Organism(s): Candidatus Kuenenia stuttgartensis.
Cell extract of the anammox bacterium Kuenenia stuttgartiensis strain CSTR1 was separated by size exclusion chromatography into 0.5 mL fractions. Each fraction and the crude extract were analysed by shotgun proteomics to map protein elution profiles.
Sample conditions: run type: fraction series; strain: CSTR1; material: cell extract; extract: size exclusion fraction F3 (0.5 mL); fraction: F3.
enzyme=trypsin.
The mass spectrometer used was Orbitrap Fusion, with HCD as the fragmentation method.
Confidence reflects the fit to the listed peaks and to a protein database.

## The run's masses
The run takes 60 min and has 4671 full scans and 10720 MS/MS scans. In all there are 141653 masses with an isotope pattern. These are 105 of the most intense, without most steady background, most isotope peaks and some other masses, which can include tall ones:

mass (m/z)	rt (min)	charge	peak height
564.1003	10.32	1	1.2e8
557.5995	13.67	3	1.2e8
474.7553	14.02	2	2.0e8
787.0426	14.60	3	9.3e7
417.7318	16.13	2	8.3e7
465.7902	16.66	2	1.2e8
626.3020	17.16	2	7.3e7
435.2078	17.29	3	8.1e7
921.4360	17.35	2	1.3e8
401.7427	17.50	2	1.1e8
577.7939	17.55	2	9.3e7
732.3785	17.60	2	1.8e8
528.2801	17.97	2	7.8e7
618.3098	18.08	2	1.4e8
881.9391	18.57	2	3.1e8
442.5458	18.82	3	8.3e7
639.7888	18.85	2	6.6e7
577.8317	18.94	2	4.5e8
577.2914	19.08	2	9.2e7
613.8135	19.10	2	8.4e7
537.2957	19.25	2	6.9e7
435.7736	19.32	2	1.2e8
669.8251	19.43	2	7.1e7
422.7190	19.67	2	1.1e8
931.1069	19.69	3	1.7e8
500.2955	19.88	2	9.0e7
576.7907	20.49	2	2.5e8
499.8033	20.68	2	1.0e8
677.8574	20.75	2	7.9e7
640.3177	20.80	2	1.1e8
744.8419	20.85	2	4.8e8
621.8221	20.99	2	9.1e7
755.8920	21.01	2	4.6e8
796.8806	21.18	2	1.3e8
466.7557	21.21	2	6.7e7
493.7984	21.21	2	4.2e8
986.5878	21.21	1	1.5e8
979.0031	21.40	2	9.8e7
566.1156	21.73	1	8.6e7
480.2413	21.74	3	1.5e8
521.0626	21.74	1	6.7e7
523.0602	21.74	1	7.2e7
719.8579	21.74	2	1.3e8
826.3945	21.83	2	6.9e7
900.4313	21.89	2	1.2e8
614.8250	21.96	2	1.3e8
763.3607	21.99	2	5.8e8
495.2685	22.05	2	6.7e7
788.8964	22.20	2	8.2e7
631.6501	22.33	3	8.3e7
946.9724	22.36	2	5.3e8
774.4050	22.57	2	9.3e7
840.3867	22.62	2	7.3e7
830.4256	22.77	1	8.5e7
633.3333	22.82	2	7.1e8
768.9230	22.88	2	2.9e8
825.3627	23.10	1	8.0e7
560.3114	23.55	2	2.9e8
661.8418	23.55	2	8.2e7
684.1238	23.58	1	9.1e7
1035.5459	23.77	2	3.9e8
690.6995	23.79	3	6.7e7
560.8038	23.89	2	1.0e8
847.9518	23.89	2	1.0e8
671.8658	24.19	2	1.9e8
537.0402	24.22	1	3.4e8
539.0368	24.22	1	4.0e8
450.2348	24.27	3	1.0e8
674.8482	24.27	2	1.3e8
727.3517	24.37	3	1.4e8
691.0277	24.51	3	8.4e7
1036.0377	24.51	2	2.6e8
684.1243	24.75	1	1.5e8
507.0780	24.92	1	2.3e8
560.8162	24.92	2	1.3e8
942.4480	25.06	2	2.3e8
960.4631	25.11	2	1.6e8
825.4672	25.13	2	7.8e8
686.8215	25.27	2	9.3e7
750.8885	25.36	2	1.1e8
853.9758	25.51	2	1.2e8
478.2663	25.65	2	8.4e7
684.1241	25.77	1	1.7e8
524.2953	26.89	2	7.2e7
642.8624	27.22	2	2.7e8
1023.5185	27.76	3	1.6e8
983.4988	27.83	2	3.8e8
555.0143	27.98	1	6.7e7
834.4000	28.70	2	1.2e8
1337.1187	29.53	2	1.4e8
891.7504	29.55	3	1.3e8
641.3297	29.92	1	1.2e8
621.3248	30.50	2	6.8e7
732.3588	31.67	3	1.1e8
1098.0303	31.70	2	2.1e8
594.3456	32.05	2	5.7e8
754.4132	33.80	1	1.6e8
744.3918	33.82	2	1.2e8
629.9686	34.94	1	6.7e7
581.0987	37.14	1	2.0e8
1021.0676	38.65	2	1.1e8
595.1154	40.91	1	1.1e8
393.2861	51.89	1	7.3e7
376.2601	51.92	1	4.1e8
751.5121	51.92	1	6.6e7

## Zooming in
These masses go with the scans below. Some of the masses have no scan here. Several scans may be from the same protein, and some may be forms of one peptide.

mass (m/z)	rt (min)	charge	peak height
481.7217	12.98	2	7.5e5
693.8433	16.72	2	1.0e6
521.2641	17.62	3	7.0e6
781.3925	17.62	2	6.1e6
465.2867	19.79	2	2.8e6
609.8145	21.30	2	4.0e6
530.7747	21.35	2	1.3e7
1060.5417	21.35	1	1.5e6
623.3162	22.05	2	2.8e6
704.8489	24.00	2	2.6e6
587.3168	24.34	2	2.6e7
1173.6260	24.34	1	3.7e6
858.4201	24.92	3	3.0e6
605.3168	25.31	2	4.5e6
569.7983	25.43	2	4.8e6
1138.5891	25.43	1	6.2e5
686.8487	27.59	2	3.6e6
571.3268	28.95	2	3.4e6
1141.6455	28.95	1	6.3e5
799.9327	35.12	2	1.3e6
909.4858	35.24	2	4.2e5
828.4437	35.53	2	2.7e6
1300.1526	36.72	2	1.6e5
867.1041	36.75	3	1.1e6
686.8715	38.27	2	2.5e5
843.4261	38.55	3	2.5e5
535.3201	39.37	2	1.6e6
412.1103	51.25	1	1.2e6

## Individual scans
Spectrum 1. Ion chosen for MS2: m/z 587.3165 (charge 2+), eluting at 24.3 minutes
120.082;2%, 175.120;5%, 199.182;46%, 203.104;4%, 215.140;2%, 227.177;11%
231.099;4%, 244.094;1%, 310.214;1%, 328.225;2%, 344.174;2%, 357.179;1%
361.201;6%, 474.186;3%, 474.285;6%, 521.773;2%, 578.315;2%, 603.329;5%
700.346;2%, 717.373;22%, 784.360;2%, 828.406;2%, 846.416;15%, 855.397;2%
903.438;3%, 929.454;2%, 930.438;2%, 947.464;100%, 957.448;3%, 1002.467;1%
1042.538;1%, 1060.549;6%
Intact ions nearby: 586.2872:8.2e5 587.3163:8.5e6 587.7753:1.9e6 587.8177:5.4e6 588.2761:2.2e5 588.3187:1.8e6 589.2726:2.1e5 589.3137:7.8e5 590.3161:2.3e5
Peptide call: LITENEIWR [99%]
Source protein: Putative cytochrome b6 (qcrB, Q1Q5P0, Kuenenia stuttgartiensis)
Fragment annotation:
y1 175.120
a2 199.182
internal-TE-CO 203.104
internal-IT 215.140
b2 227.177
internal-TE 231.099
internal-EN 244.094
b3-H2O 310.214
b3 328.225
y2-NH3 344.174
internal-NEI 357.179
y2 361.201
internal-TENE 474.186
y3 474.285
y8-H2O++ 521.773
prec-H2O++ 578.315
y4 603.329
y5 717.373
y6-H2O 828.406
y6 846.416
y7-H2O 929.454
y7-NH3 930.438
y7 947.464
y8-H2O 1042.538
y8 1060.549

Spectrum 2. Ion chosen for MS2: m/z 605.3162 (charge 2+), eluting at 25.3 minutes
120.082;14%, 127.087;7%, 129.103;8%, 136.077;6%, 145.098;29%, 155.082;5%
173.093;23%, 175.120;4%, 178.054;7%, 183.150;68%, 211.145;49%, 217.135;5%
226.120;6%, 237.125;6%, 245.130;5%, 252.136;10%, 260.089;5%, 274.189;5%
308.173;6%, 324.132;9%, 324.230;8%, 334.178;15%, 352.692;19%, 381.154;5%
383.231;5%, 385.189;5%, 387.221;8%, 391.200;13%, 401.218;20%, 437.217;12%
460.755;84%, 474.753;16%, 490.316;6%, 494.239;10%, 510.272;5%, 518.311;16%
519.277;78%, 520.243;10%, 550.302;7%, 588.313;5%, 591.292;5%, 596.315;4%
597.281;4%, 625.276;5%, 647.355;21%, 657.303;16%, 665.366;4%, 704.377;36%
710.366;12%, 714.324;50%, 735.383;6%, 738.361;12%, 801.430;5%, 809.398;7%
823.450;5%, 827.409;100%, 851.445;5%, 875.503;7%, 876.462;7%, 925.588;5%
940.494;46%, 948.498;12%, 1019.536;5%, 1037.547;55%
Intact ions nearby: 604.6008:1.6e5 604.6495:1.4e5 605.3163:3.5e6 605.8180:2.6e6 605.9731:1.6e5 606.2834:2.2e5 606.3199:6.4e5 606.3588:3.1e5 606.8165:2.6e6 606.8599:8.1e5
Peptide call: ATPLLGHEGPFA [99%]
Source protein: Putative cytochrome b6 (qcrB, Q1Q5P0, Kuenenia stuttgartiensis)
Fragment annotation:
Imm-F 120.082
a2 145.098
b2-H2O 155.082
b2 173.093
internal-PL-CO 183.150
internal-PL 211.145
internal-PF-CO 217.135
y2 237.125
internal-PF 245.130
b3-H2O 252.136
internal-LGH 308.173
internal-GHE 324.132
internal-PLL 324.230
y3 334.178
internal-GHEG 381.154
b4 383.231
y4 391.200
b8-H2O++ 401.218
internal-LGHE 437.217
y10-H2O++ 510.272
internal-PLLGH 518.311
y10++ 519.277
y5 520.243
prec-H2O++ 596.315
internal-PLLGHE 647.355
y6 657.303
y7 714.324
b8-H2O 801.430
y8-H2O 809.398
y8 827.409
b9 876.462
y9 940.494
y10-H2O 1019.536
y10 1037.547

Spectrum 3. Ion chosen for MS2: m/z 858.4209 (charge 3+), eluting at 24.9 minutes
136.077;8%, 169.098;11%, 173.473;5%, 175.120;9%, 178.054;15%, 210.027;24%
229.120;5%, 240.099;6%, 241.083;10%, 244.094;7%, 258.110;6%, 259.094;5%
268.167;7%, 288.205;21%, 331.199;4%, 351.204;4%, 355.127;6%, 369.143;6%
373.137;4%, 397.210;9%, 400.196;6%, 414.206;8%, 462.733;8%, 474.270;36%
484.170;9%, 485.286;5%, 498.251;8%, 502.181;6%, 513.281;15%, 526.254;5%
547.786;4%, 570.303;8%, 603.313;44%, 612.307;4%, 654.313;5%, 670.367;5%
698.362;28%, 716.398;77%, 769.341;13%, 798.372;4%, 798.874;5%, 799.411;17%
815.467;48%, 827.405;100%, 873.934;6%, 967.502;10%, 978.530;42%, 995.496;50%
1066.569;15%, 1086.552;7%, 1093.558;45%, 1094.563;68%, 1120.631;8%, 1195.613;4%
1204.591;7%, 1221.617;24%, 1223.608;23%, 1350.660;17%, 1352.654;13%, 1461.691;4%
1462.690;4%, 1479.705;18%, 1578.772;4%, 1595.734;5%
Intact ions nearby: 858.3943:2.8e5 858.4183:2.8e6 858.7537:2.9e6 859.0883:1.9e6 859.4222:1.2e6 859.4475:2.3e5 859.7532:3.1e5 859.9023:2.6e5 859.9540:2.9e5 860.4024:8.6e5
Peptide call: RENIGQEPAVEEQDYVIEGELR [99%]
Source protein: LysM domain/BON superfamily protein (KsCSTR_05360, Q1Q042, Kuenenia stuttgartiensis)
Fragment annotation:
Imm-Y 136.077
internal-PA 169.098
y1 175.120
internal-VE 229.120
internal-QE-H2O 240.099
internal-EE-H2O 241.083
internal-EN 244.094
internal-QE 258.110
internal-EE 259.094
internal-PAV 268.167
y2 288.205
internal-EQD-H2O 355.127
internal-EQD 373.137
internal-EPAV 397.210
b3 400.196
b7++ 414.206
b8++ 462.733
y4 474.270
a4 485.286
b9++ 498.251
internal-EEQD 502.181
b4 513.281
internal-PAVEE 526.254
b10++ 547.786
b5 570.303
y5 603.313
b11++ 612.307
internal-PAVEEQ 654.313
a6 670.367
b6 698.362
y6 716.398
b14++ 798.372
b14++ isotope 798.874
a7 799.411
y7 815.467
b7 827.405
y15++ 873.934
a9 967.502
y8 978.530
b9 995.496
a10 1066.569
y9 1093.558
b10 1094.563
a11 1195.613
y10-NH3 1204.591
y10 1221.617
b11 1223.608
y11 1350.660
b12 1352.654
y12-H2O 1461.691
b13-H2O 1462.690
y12 1479.705
y13 1578.772
b14 1595.734

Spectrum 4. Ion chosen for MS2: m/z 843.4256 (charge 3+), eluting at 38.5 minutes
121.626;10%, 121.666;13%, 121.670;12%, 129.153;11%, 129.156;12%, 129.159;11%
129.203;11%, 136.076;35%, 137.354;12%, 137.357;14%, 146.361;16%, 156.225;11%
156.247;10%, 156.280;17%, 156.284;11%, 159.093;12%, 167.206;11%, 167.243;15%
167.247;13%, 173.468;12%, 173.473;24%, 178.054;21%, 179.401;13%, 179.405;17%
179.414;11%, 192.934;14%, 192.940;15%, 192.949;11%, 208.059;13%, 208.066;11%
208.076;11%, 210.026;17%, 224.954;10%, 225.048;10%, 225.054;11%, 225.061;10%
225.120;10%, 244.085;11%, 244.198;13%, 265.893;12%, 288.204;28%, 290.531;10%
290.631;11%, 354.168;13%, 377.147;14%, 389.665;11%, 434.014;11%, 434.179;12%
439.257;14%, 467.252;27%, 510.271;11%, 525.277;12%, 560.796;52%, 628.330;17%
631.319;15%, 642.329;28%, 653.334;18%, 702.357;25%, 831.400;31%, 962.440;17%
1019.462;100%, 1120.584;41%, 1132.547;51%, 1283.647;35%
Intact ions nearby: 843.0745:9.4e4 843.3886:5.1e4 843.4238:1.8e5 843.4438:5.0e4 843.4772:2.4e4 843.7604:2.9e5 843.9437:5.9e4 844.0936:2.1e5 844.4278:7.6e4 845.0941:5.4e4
Peptide call: TPLLGHEGPFAYILGMEANNDIR [90%]
Source protein: Putative cytochrome b6 (qcrB, Q1Q5P0, Kuenenia stuttgartiensis)
Fragment annotation:
Imm-Y 136.076
y2 288.204
b10++ 525.277
b11++ 560.796
y5 631.319
b12++ 642.329
y6 702.357
y7 831.400
y8 962.440
y9 1019.462
b11 1120.584
y10 1132.547
b12 1283.647

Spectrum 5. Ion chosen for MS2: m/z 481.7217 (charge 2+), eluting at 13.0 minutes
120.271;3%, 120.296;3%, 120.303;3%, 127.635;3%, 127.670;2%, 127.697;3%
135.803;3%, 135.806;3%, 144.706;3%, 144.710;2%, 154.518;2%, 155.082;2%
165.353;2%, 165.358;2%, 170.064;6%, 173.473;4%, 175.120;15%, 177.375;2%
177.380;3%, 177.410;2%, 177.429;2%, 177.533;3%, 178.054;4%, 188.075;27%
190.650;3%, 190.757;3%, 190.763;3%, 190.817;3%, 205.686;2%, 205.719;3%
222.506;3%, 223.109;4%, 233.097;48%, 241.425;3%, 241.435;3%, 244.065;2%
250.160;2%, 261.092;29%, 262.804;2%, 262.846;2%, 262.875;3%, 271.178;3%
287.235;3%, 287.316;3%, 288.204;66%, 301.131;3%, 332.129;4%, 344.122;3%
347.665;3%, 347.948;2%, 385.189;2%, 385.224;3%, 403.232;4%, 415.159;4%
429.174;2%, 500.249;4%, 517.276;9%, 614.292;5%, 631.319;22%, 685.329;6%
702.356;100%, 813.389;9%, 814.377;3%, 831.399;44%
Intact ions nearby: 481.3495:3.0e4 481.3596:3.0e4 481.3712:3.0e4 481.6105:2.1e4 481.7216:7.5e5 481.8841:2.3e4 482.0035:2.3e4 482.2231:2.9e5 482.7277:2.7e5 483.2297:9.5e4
Relative to scan 4, this peptide measures about 1565.83 Da lighter. The peaks in common include that scan's y2, y5, y6 and y7.
Peptide call: MEANNDIR [99%]
Source protein: Putative cytochrome b6 (qcrB, Q1Q5P0, Kuenenia stuttgartiensis)
Fragment annotation:
y1 175.120
a2 233.097
b2 261.092
y2-NH3 271.178
y2 288.204
b3 332.129
internal-NND 344.122
y3-H2O 385.224
y3 403.232
internal-ANND 415.159
internal-EANN 429.174
y4-NH3 500.249
y4 517.276
y5-NH3 614.292
y5 631.319
y6-NH3 685.329
y6 702.356
y7-H2O 813.389
y7-NH3 814.377
y7 831.399

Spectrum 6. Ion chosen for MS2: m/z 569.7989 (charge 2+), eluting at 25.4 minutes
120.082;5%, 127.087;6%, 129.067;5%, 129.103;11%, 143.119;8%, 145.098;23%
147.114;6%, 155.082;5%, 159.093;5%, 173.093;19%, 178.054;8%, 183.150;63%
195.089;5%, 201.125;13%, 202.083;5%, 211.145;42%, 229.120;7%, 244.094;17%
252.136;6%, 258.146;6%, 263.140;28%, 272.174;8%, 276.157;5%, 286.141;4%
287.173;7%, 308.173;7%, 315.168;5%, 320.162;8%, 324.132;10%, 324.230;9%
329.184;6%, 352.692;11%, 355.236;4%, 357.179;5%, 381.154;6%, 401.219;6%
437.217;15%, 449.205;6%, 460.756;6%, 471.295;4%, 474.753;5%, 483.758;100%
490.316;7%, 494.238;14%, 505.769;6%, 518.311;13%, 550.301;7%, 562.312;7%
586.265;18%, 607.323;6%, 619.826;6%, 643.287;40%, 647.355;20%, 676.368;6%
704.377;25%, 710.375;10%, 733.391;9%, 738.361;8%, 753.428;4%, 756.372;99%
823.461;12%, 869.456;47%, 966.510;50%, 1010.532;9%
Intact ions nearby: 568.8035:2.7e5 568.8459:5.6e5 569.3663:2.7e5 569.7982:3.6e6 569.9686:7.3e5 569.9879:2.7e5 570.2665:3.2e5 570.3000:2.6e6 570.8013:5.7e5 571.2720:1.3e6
Compared with scan 2, the neutral mass is about 71.03 Da lighter. Recurring here: that scan's b2. Moved by the same mass: scan 2's y3 to 263.140 (y2 here), y4 to 320.162 (y3 here), y5 to 449.205 (y4 here), y6 to 586.265 (y5 here), y7 to 643.287 (y6 here).
Peptide call: ATPLLGHEGPF [99%]
Source protein: Putative cytochrome b6 (qcrB, Q1Q5P0, Kuenenia stuttgartiensis)
Fragment annotation:
Imm-F 120.082
a2 145.098
b2-H2O 155.082
b2 173.093
internal-PL-CO 183.150
internal-GH 195.089
internal-PL 211.145
b3-H2O 252.136
y2 263.140
internal-LGH 308.173
y3 320.162
internal-GHE 324.132
internal-PLL 324.230
internal-GHEG 381.154
b8-H2O++ 401.219
internal-LGHE 437.217
y4 449.205
y9-H2O++ 474.753
y9++ 483.758
internal-PLLGH 518.311
y5 586.265
y6 643.287
internal-PLLGHE 647.355
y7-H2O 738.361
y7 756.372
y8 869.456
y9 966.510

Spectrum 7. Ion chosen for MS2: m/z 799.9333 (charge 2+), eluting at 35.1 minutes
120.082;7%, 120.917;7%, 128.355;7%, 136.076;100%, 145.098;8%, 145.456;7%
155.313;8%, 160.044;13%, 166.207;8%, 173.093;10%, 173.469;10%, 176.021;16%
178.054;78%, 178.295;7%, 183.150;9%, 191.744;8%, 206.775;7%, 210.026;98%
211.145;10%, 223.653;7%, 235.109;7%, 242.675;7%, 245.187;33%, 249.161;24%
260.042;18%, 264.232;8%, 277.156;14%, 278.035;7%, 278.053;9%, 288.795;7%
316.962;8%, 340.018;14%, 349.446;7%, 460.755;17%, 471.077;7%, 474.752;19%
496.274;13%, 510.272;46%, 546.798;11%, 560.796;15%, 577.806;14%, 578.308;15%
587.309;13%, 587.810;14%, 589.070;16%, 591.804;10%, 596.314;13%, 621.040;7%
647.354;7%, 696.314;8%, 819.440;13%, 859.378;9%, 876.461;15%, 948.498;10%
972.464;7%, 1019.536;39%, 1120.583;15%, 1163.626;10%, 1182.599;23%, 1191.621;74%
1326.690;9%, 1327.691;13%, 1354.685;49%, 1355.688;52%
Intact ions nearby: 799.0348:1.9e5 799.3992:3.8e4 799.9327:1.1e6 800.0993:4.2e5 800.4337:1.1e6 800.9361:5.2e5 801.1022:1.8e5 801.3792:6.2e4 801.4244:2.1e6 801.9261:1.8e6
Peptide call: ATPLLGHEGPFAYIL [70%]
Source protein: Putative cytochrome b6 (qcrB, Q1Q5P0, Kuenenia stuttgartiensis), if the peptide is right
Fragment annotation:
Imm-F 120.082
Imm-Y 136.076
a2 145.098
b2 173.093
y2 245.187
b11++ 560.796
b12-H2O++ 587.309
b12-H2O++ isotope 587.810
b12++ 596.314
internal-PLLGHE 647.354
b8 819.440
b9 876.461
b11 1120.583
a12 1163.626
b12 1191.621
a13 1326.690
a13 isotope 1327.691
b13 1354.685
b13 isotope 1355.688

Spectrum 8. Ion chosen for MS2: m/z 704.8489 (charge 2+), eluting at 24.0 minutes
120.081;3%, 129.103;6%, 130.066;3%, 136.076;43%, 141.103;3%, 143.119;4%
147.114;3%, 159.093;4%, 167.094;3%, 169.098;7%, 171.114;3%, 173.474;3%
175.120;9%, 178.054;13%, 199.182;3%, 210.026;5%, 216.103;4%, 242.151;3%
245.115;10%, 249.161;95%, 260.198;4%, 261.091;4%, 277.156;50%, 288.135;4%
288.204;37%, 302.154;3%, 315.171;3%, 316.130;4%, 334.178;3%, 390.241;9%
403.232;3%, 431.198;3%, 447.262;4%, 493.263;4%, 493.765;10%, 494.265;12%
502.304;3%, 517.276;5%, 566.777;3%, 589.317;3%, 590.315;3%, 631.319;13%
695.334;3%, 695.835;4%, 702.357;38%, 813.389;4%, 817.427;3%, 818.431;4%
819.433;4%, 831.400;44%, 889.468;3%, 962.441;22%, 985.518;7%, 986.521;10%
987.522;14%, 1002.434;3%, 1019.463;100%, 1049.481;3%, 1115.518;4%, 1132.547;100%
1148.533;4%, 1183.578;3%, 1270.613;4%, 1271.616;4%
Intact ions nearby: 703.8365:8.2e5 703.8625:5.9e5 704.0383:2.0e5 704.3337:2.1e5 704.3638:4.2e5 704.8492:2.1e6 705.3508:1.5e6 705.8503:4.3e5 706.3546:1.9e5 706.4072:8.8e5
Relative to scan 5, the neutral mass is about 446.25 Da heavier. Shared peaks include scan 5's y1, y2, y3, y4, y5, y6 and y7.
Peptide call: YILGMEANNDIR [99%]
Source protein: Putative cytochrome b6 (qcrB, Q1Q5P0, Kuenenia stuttgartiensis)
Fragment annotation:
Imm-Y 136.076
internal-LG-CO 143.119
internal-LG 171.114
y1 175.120
a2 249.161
internal-ME 261.091
b2 277.156
y2 288.204
internal-LGM 302.154
b3 390.241
y3 403.232
internal-LGME 431.198
b4 447.262
y4 517.276
y10++ 566.777
y5 631.319
y6 702.357
y7-H2O 813.389
y7 831.400
y8 962.441
y9-NH3 1002.434
y9 1019.463
y10-NH3 1115.518
y10 1132.547

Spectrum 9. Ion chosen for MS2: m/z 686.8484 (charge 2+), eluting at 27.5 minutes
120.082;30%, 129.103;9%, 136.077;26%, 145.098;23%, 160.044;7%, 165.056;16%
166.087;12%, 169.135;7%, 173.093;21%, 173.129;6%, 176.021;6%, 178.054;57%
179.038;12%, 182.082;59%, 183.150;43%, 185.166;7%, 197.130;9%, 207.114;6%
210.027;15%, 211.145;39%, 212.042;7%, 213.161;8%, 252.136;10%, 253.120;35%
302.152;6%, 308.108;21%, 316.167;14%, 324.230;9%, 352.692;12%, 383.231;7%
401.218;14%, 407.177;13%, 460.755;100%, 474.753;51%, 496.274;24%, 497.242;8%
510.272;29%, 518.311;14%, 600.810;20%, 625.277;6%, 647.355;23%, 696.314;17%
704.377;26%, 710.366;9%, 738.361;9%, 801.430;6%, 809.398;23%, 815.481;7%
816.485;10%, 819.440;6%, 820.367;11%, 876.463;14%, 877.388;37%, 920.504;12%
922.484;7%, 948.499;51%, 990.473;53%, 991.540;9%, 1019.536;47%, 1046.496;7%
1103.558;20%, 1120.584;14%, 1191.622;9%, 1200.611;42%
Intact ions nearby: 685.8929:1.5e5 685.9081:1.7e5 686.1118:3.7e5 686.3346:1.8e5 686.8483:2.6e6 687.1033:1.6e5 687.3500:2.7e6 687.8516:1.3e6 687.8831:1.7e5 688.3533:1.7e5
Compared with scan 2, the neutral mass is about 163.06 Da heavier. The peaks in common include that scan's b2, b4 and b9. Moved by the same mass: scan 2's y3 to 497.242 (y4 here), y6 to 820.367 (y7 here), y7 to 877.388 (y8 here), y8 to 990.473 (y9 here), y9 to 1103.558 (y10 here).
Peptide call: ATPLLGHEGPFAY [99%]
Source protein: Putative cytochrome b6 (qcrB, Q1Q5P0, Kuenenia stuttgartiensis)
Fragment annotation:
Imm-F 120.082
Imm-Y 136.077
a2 145.098
b2 173.093
y1 182.082
b3-H2O 252.136
y2 253.120
internal-GPF 302.152
internal-PFA 316.167
internal-PLL 324.230
b4 383.231
b8-H2O++ 401.218
y4 497.242
internal-PLLGH 518.311
y11++ 600.810
internal-PLLGHE 647.355
b8-H2O 801.430
b8 819.440
y7 820.367
b9 876.463
y8 877.388
y9 990.473
y10 1103.558
b11 1120.584
b12 1191.622
y11 1200.611

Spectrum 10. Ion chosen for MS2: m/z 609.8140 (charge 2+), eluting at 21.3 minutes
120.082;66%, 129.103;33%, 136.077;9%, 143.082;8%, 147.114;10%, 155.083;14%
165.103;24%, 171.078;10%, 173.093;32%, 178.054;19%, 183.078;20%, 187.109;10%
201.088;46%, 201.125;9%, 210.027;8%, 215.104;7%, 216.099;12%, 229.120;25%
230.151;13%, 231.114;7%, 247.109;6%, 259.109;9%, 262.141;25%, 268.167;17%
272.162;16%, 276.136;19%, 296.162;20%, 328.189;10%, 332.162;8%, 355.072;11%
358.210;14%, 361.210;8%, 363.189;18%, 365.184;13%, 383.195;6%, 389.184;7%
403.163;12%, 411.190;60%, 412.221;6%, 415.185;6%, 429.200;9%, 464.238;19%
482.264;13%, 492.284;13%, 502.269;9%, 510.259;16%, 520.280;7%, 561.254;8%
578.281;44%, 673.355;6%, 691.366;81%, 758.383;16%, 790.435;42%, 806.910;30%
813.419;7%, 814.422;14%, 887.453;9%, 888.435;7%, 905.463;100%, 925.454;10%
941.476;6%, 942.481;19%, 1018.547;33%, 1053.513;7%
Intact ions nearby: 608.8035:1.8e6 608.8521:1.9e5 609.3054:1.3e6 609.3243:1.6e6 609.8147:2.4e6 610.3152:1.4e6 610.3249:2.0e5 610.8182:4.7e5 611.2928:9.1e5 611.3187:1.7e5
Peptide call: no reliable match

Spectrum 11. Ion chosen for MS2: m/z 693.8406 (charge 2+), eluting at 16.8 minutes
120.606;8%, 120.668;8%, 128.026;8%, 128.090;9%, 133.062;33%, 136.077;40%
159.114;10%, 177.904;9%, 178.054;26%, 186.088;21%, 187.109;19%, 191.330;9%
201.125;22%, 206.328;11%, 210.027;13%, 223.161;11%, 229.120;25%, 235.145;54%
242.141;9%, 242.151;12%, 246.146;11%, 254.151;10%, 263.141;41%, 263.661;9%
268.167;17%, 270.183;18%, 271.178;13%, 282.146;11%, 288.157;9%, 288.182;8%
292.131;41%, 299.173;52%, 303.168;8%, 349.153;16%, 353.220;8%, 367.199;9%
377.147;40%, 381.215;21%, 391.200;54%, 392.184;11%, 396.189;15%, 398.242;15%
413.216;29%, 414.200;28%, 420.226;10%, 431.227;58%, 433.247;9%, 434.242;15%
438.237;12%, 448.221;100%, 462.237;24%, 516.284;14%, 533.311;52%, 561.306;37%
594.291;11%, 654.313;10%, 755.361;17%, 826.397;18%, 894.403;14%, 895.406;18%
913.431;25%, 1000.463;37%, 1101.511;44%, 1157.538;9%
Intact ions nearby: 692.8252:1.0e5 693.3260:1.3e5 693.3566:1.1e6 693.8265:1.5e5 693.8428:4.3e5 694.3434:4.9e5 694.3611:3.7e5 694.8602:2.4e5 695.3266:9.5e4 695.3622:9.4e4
Peptide call: VSVTSSATTDAYGK [99%]
Source protein: Putative cell surface glycoprotein (S-layer protein) (flu, Q1Q7D5, Kuenenia stuttgartiensis)
Fragment annotation:
Imm-Y 136.077
a2 159.114
b2 187.109
b3-H2O 268.167
y3 367.199
y4-H2O 420.226
y4 438.237
y6 654.313
y7 755.361
y8 826.397
y9 913.431
y10 1000.463
y11 1101.511

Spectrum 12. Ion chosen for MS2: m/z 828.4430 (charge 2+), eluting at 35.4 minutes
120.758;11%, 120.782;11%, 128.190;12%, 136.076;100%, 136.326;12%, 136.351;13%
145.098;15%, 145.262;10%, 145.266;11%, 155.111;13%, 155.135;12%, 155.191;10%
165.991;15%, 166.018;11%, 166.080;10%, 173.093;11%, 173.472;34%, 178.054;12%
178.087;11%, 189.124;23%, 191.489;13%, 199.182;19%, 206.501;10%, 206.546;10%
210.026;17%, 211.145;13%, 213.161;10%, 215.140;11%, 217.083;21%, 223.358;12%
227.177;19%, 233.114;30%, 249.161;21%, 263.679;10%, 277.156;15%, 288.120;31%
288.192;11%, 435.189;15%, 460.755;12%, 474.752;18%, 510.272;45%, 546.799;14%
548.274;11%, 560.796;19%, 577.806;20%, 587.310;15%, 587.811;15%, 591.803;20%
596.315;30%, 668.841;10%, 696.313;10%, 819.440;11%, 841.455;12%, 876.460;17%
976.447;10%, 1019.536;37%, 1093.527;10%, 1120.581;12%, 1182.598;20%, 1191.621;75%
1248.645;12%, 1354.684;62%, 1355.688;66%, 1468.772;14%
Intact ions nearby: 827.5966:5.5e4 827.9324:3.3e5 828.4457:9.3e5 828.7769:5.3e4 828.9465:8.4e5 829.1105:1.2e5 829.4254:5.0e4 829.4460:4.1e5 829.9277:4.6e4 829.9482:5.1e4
Against scan 9, the neutral mass is about 283.19 Da heavier. Shared peaks include scan 9's b2, b8, b9, b11 and b12.
Peptide call: ATPLLGHEGPFAYILG [85%]
Source protein: Putative cytochrome b6 (qcrB, Q1Q5P0, Kuenenia stuttgartiensis)
Fragment annotation:
Imm-Y 136.076
a2 145.098
b2 173.093
y2 189.124
b11++ 560.796
b12-H2O++ 587.310
b12-H2O++ isotope 587.811
b12++ 596.315
b13-H2O++ 668.841
b8 819.440
b9 876.460
b11 1120.581
b12 1191.621
b13 1354.684
b13 isotope 1355.688

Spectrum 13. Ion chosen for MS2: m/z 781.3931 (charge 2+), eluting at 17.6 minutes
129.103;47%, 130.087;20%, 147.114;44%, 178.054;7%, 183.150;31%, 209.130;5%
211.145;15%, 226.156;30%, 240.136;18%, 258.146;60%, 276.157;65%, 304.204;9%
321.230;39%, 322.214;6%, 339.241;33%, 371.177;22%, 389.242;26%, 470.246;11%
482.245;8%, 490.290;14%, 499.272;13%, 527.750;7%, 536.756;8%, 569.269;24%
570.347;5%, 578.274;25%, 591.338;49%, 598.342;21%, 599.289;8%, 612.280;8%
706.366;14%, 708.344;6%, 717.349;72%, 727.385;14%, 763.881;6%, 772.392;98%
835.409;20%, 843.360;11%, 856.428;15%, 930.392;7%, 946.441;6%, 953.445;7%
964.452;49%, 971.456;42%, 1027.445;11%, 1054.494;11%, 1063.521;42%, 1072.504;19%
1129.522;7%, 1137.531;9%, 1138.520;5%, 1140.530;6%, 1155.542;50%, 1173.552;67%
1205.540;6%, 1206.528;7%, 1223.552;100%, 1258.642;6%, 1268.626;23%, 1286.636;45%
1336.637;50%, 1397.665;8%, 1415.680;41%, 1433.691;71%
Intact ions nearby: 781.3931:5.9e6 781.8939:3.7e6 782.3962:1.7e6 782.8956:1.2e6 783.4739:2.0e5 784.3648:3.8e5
Peptide call: KPIC[Carbamidomethyl]VEEDTTIEK [99%]
Source protein: Putative inosine-5'-monophosphate dehydrogenase related protein II (PAB2191, Q1Q1N9, Kuenenia stuttgartiensis)
Fragment annotation:
y1-H2O 129.103
y1-NH3 130.087
y1 147.114
internal-PI-CO 183.150
b2-NH3 209.130
internal-PI 211.145
b2 226.156
y2-H2O 258.146
y2 276.157
b3-H2O 321.230
b3-NH3 322.214
b3 339.241
internal-PIC[Carbamidomethyl] 371.177
y3 389.242
internal-PIC[Carbamidomethyl]V 470.246
b4-NH3 482.245
y4 490.290
b4 499.272
b9-H2O++ 527.750
b9++ 536.756
a5 570.347
b10-H2O++ 578.274
y5 591.338
b5 598.342
internal-PIC[Carbamidomethyl]VE 599.289
y10++ 612.280
y6 706.366
b12++ 708.344
y12++ 717.349
b6 727.385
prec-H2O++ 772.392
y7 835.409
b7 856.428
y8-H2O 946.441
b8-H2O 953.445
y8 964.452
b8 971.456
b9-H2O 1054.494
y9 1063.521
b9 1072.504
b10-H2O 1155.542
b10 1173.552
y10-H2O 1205.540
y10-NH3 1206.528
y10 1223.552
a11 1258.642
b11-H2O 1268.626
b11 1286.636
y11 1336.637
b12-H2O 1397.665
b12 1415.680
y12 1433.691

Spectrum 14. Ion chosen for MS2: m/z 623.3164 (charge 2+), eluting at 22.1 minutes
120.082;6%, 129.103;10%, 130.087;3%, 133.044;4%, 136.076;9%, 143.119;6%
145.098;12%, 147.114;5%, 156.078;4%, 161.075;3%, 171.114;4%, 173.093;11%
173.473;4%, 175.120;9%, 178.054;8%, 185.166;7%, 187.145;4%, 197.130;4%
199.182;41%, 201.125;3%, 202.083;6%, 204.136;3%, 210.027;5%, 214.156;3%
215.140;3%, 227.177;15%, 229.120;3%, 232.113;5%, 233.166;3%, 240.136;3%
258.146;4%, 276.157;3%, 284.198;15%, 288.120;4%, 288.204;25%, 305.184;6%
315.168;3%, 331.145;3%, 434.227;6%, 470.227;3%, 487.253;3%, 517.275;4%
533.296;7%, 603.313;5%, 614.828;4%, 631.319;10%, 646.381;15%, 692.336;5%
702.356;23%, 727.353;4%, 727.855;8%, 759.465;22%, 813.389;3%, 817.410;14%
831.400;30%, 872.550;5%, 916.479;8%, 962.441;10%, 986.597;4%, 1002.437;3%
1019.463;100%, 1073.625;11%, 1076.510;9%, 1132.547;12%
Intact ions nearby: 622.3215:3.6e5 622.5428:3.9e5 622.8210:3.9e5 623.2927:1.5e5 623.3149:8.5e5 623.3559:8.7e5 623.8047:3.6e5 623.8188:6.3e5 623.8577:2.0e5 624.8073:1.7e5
Against scan 8, this peptide measures about 163.06 Da lighter. Recurring here: scan 8's y2, y4, y5, y6, y7, y8, y9 and y10. Moved by the same mass: that scan's b3 to 227.177 (b2 here), b4 to 284.198 (b3 here).
Peptide call: ILGMEANNDIR [99%]
Source protein: Putative cytochrome b6 (qcrB, Q1Q5P0, Kuenenia stuttgartiensis)
Fragment annotation:
internal-LG-CO 143.119
internal-LG 171.114
y1 175.120
a2 199.182
internal-DI-CO 201.125
b2 227.177
internal-DI 229.120
b3 284.198
y2 288.204
y4 517.275
y5 631.319
y6 702.356
y7-H2O 813.389
y7 831.400
y8 962.441
y9-NH3 1002.437
y9 1019.463
y10 1132.547

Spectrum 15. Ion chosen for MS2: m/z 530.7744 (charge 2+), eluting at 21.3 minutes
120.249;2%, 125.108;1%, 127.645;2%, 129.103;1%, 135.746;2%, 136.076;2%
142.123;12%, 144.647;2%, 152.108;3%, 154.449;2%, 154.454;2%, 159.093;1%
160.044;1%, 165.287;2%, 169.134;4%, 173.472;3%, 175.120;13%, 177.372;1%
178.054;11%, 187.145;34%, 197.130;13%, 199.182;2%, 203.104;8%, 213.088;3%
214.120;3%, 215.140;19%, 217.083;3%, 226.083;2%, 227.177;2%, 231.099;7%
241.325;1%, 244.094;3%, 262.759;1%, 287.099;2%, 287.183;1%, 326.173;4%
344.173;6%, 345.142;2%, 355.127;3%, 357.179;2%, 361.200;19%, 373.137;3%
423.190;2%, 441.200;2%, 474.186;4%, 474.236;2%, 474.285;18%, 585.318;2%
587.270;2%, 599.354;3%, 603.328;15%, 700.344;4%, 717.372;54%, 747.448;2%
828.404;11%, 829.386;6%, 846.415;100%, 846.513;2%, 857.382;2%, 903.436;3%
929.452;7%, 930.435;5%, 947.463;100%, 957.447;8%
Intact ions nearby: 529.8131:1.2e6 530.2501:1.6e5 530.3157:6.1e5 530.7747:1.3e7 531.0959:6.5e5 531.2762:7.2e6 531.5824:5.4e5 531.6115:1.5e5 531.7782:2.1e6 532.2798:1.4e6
Relative to scan 1, the neutral mass is about 113.08 Da lighter. The peaks in common include scan 1's y1, y2, y3, y4, y5, y6 and y7. Moved by the same mass: that scan's b3 to 215.140 (b2 here).
Peptide call: ITENEIWR [99%]
Source protein: Putative cytochrome b6 (qcrB, Q1Q5P0, Kuenenia stuttgartiensis)
Fragment annotation:
Imm-W 159.093
y1 175.120
a2 187.145
b2-H2O 197.130
internal-TE-CO 203.104
internal-TE-H2O 213.088
b2 215.140
internal-EN-H2O 226.083
internal-TE 231.099
internal-EN 244.094
b3-H2O 326.173
y2-NH3 344.173
internal-TEN 345.142
internal-ENE-H2O 355.127
internal-NEI 357.179
y2 361.200
internal-ENE 373.137
b4-NH3 441.200
internal-TENE 474.186
y7++ 474.236
y3 474.285
y4-H2O 585.318
b5 587.270
y4 603.328
y5 717.372
y6-H2O 828.404
y6-NH3 829.386
y6 846.415
y7-H2O 929.452
y7-NH3 930.435
y7 947.463

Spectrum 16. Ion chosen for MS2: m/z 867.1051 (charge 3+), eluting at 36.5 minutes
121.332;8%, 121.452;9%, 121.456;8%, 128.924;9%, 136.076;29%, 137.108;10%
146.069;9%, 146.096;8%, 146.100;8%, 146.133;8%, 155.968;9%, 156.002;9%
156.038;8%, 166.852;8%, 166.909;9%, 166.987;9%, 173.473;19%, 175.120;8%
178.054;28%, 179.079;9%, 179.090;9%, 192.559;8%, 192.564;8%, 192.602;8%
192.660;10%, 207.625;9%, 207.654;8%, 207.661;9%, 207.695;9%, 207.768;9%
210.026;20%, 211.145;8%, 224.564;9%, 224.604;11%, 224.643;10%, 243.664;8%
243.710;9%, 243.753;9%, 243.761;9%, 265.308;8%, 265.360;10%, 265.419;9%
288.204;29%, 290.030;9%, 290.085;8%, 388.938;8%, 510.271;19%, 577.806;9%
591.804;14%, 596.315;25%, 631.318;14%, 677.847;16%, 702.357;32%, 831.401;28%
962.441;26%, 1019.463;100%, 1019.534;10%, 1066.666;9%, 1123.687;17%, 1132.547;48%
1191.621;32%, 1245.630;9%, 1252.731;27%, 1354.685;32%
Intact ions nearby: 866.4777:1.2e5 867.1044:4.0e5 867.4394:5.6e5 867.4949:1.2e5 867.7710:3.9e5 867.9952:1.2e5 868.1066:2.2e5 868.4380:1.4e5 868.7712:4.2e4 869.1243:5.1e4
Against scan 4, this peptide measures about 71.04 Da heavier. Recurring here: scan 4's y2, y5, y6, y7, y8, y9 and y10. Shifted by that mass, divided by the ion's charge: that scan's b11 to 1191.621 (b12 here), b11++ to 596.315 (b12++ here), b12 to 1354.685 (b13 here), b12++ to 677.847 (b13++ here).
Peptide call: ATPLLGHEGPFAYILGMEANNDIR [90%]
Source protein: Putative cytochrome b6 (qcrB, Q1Q5P0, Kuenenia stuttgartiensis)
Fragment annotation:
Imm-Y 136.076
y1 175.120
internal-PL 211.145
y2 288.204
b12++ 596.315
y5 631.318
b13++ 677.847
y6 702.357
y7 831.401
y8 962.441
y9 1019.463
y10 1132.547
b12 1191.621
y11 1245.630
b13 1354.685

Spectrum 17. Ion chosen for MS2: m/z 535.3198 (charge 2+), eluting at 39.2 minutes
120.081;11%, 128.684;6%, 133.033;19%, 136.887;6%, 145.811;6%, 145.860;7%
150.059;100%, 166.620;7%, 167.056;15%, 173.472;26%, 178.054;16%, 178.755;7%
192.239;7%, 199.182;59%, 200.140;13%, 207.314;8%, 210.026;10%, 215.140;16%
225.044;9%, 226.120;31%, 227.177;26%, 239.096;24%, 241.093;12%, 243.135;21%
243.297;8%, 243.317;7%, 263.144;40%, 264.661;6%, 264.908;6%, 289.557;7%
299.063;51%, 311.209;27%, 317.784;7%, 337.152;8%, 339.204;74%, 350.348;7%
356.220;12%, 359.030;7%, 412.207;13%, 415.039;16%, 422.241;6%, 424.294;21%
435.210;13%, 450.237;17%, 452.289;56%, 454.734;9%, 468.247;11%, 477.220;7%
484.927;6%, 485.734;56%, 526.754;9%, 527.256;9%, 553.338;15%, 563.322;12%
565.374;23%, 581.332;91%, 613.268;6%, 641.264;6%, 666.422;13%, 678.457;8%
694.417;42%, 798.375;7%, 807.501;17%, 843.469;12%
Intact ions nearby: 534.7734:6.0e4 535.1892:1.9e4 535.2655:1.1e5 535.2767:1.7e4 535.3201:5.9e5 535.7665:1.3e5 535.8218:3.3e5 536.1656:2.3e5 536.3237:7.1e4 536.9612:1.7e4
Peptide call: unassigned

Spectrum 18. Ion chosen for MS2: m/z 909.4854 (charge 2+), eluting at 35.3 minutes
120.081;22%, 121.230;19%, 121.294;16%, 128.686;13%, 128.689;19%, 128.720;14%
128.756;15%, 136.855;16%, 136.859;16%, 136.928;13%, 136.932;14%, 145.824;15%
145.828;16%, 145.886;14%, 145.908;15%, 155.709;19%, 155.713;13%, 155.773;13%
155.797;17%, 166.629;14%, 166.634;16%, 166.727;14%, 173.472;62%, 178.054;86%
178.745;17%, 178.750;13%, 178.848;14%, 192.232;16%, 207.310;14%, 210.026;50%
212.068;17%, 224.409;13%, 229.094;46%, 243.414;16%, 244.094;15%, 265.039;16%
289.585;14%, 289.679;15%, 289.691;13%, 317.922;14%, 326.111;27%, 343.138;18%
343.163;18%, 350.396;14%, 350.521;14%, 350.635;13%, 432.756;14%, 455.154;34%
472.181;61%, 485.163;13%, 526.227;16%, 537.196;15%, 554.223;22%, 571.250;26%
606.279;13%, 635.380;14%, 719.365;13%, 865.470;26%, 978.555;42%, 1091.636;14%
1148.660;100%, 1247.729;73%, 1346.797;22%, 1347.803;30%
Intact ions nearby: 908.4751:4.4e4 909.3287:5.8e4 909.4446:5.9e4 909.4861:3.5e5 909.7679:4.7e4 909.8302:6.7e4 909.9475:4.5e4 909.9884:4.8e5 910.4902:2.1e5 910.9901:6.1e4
Peptide call: NNNEVVGIITEFDLIK [99%]
Source protein: Putative inosine-5'-monophosphate dehydrogenase related protein II (PAB2191, Q1Q1N9, Kuenenia stuttgartiensis)
Fragment annotation:
Imm-F 120.081
b2-NH3 212.068
b2 229.094
b3-NH3 326.111
b3 343.138
internal-NEV 343.163
b4-NH3 455.154
b4 472.181
b5-NH3 554.223
b5 571.250
y5 635.380
y7 865.470
y8 978.555
y9 1091.636
y10 1148.660
y11 1247.729
y12 1346.797
y12 isotope 1347.803

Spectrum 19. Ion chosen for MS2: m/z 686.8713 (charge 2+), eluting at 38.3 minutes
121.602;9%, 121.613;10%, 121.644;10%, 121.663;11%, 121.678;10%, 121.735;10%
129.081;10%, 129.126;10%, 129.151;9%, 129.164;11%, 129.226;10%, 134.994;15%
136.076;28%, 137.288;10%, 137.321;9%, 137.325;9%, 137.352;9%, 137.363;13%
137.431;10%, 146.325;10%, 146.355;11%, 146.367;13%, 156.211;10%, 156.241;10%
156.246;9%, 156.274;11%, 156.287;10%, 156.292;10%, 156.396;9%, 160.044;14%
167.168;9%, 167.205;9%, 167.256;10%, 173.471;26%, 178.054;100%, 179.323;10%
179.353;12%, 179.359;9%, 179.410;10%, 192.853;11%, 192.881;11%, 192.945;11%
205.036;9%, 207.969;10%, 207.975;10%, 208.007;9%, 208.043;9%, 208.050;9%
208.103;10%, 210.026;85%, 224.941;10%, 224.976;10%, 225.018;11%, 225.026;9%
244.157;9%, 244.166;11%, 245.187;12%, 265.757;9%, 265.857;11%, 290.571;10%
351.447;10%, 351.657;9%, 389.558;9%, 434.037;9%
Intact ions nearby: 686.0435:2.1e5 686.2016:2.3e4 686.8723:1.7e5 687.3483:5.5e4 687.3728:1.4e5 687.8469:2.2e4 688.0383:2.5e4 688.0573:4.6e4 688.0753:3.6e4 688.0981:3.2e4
Peptide call: unassigned

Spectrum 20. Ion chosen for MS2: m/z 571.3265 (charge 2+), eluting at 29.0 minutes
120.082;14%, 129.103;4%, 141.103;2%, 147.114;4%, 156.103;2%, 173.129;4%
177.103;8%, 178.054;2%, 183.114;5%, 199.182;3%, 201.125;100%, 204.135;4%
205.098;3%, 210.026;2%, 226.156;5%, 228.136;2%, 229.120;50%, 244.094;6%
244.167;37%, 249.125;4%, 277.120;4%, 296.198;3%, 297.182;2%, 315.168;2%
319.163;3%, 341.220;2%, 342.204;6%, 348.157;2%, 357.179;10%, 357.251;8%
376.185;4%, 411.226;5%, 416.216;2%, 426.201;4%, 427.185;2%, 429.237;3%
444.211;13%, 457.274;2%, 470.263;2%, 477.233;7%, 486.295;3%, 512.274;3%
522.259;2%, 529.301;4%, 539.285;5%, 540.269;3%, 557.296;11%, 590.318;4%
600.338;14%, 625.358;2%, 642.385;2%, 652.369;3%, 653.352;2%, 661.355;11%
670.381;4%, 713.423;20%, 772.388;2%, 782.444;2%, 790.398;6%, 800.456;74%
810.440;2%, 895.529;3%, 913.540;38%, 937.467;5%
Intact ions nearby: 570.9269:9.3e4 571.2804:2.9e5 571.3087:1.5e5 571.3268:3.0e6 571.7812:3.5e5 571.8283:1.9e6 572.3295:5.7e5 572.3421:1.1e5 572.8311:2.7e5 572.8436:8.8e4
Peptide call: DLLSLNELPK [99%]
Source protein: LysM domain/BON superfamily protein (KsCSTR_05360, Q1Q042, Kuenenia stuttgartiensis)
Fragment annotation:
y1-H2O 129.103
y1 147.114
a2 201.125
y2-H2O 226.156
internal-LN 228.136
b2 229.120
internal-NE 244.094
y2 244.167
internal-SLN 315.168
b3 342.204
internal-LNE 357.179
y3 357.251
b4-H2O 411.226
b4 429.237
internal-SLNE 444.211
y8++ 457.274
internal-LNEL 470.263
y4 486.295
y5 600.338
y6 713.423
y7-H2O 782.444
y7 800.456
y8-H2O 895.529
y8 913.540

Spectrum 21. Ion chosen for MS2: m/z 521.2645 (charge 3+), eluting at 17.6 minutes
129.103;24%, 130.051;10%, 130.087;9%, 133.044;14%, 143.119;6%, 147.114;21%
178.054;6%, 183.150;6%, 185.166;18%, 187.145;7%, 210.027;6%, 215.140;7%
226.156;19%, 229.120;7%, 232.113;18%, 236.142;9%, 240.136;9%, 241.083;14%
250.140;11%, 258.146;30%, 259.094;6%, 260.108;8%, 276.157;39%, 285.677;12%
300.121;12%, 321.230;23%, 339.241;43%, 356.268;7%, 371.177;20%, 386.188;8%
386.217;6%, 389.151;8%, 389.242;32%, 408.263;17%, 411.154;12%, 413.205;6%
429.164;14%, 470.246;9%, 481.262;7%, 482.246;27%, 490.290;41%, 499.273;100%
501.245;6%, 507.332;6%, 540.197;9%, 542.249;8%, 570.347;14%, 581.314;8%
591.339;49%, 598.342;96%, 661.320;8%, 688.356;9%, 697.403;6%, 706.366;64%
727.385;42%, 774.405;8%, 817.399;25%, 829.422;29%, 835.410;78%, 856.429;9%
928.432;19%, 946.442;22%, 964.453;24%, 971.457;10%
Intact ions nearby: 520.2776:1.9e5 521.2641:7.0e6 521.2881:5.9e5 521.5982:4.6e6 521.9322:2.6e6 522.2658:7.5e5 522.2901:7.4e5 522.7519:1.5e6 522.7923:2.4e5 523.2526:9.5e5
The same neutral mass as scan 13, in a different charge state and at about the same time. Shared peaks include scan 13's y1, y2, y3, y4, y5, y6, y7 and y8.
Peptide call: KPIC[Carbamidomethyl]VEEDTTIEK [99%]
Source protein: Putative inosine-5'-monophosphate dehydrogenase related protein II (PAB2191, Q1Q1N9, Kuenenia stuttgartiensis)
Fragment annotation:
y1-H2O 129.103
y1-NH3 130.087
Imm-C(cam) 133.044
y1 147.114
internal-TI-CO 187.145
internal-TI 215.140
b2 226.156
internal-VE 229.120
internal-C[Carbamidomethyl]V-CO 232.113
internal-EE-H2O 241.083
b4++ 250.140
y2-H2O 258.146
internal-EE 259.094
internal-C[Carbamidomethyl]V 260.108
y2 276.157
b3-H2O 321.230
b3 339.241
internal-PIC[Carbamidomethyl] 371.177
internal-C[Carbamidomethyl]VE 389.151
y3 389.242
internal-PIC[Carbamidomethyl]V 470.246
b4-H2O 481.262
b4-NH3 482.246
y4 490.290
b4 499.273
a5 570.347
b5-NH3 581.314
y5 591.339
b5 598.342
y6-H2O 688.356
y6 706.366
b6 727.385
y7-H2O 817.399
y7 835.410
b7 856.429
y8-H2O 946.442
y8 964.453
b8 971.457

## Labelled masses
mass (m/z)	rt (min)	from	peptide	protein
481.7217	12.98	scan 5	MEANNDIR	qcrB
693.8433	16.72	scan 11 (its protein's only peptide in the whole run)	VSVTSSATTDAYGK	flu (rests on one peptide)
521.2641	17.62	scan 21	KPIC[Carbamidomethyl]VEEDTTIEK	Putative inosine-5'-monophosphate dehydrogenase related protein II (Q1Q1N9)
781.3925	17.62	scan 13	KPIC[Carbamidomethyl]VEEDTTIEK	Putative inosine-5'-monophosphate dehydrogenase related protein II (Q1Q1N9)
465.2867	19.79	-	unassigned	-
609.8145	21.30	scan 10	unassigned	-
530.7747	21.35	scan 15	ITENEIWR	qcrB
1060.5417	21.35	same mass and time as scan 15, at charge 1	ITENEIWR	qcrB
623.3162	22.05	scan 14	ILGMEANNDIR	qcrB
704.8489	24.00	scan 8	YILGMEANNDIR	qcrB
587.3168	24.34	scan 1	LITENEIWR	qcrB
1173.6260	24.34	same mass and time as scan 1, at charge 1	LITENEIWR	qcrB
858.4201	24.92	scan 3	RENIGQEPAVEEQDYVIEGELR	LysM domain/BON superfamily protein (Q1Q042)
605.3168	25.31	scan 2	ATPLLGHEGPFA	qcrB
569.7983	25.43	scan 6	ATPLLGHEGPF	qcrB
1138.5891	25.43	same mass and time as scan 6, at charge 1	ATPLLGHEGPF	qcrB
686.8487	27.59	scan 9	ATPLLGHEGPFAY	qcrB
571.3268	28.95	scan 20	DLLSLNELPK	LysM domain/BON superfamily protein (Q1Q042)
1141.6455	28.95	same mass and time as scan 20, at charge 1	DLLSLNELPK	LysM domain/BON superfamily protein (Q1Q042)
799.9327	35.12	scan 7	ATPLLGHEGPFAYIL (uncertain)	qcrB, if the peptide is right
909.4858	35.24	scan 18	NNNEVVGIITEFDLIK	Putative inosine-5'-monophosphate dehydrogenase related protein II (Q1Q1N9)
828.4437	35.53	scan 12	ATPLLGHEGPFAYILG	qcrB
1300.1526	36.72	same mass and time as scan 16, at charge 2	ATPLLGHEGPFAYILGMEANNDIR	qcrB
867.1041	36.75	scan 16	ATPLLGHEGPFAYILGMEANNDIR	qcrB
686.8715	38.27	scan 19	unassigned	-
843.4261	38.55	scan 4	TPLLGHEGPFAYILGMEANNDIR	qcrB
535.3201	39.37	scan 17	unassigned	-
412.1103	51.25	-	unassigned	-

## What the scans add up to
- Scans 1, 2, 4, 5, 6, 8, 9, 12, 14, 15 and 16: 11 peptides of Putative cytochrome b6 (qcrB, Q1Q5P0, Kuenenia stuttgartiensis). These scans cover residues 10-18 and 183-206 of its 256 residues. Scan 7 may belong here too.
- Scans 3 and 20: 2 peptides of LysM domain/BON superfamily protein (KsCSTR_05360, Q1Q042, Kuenenia stuttgartiensis). These scans cover residues 46-55 and 82-103 of its 279 residues.
- Scans 13, 18 and 21: 2 peptides of Putative inosine-5'-monophosphate dehydrogenase related protein II (PAB2191, Q1Q1N9, Kuenenia stuttgartiensis). These scans cover residues 45-60 and 80-92 of its 165 residues.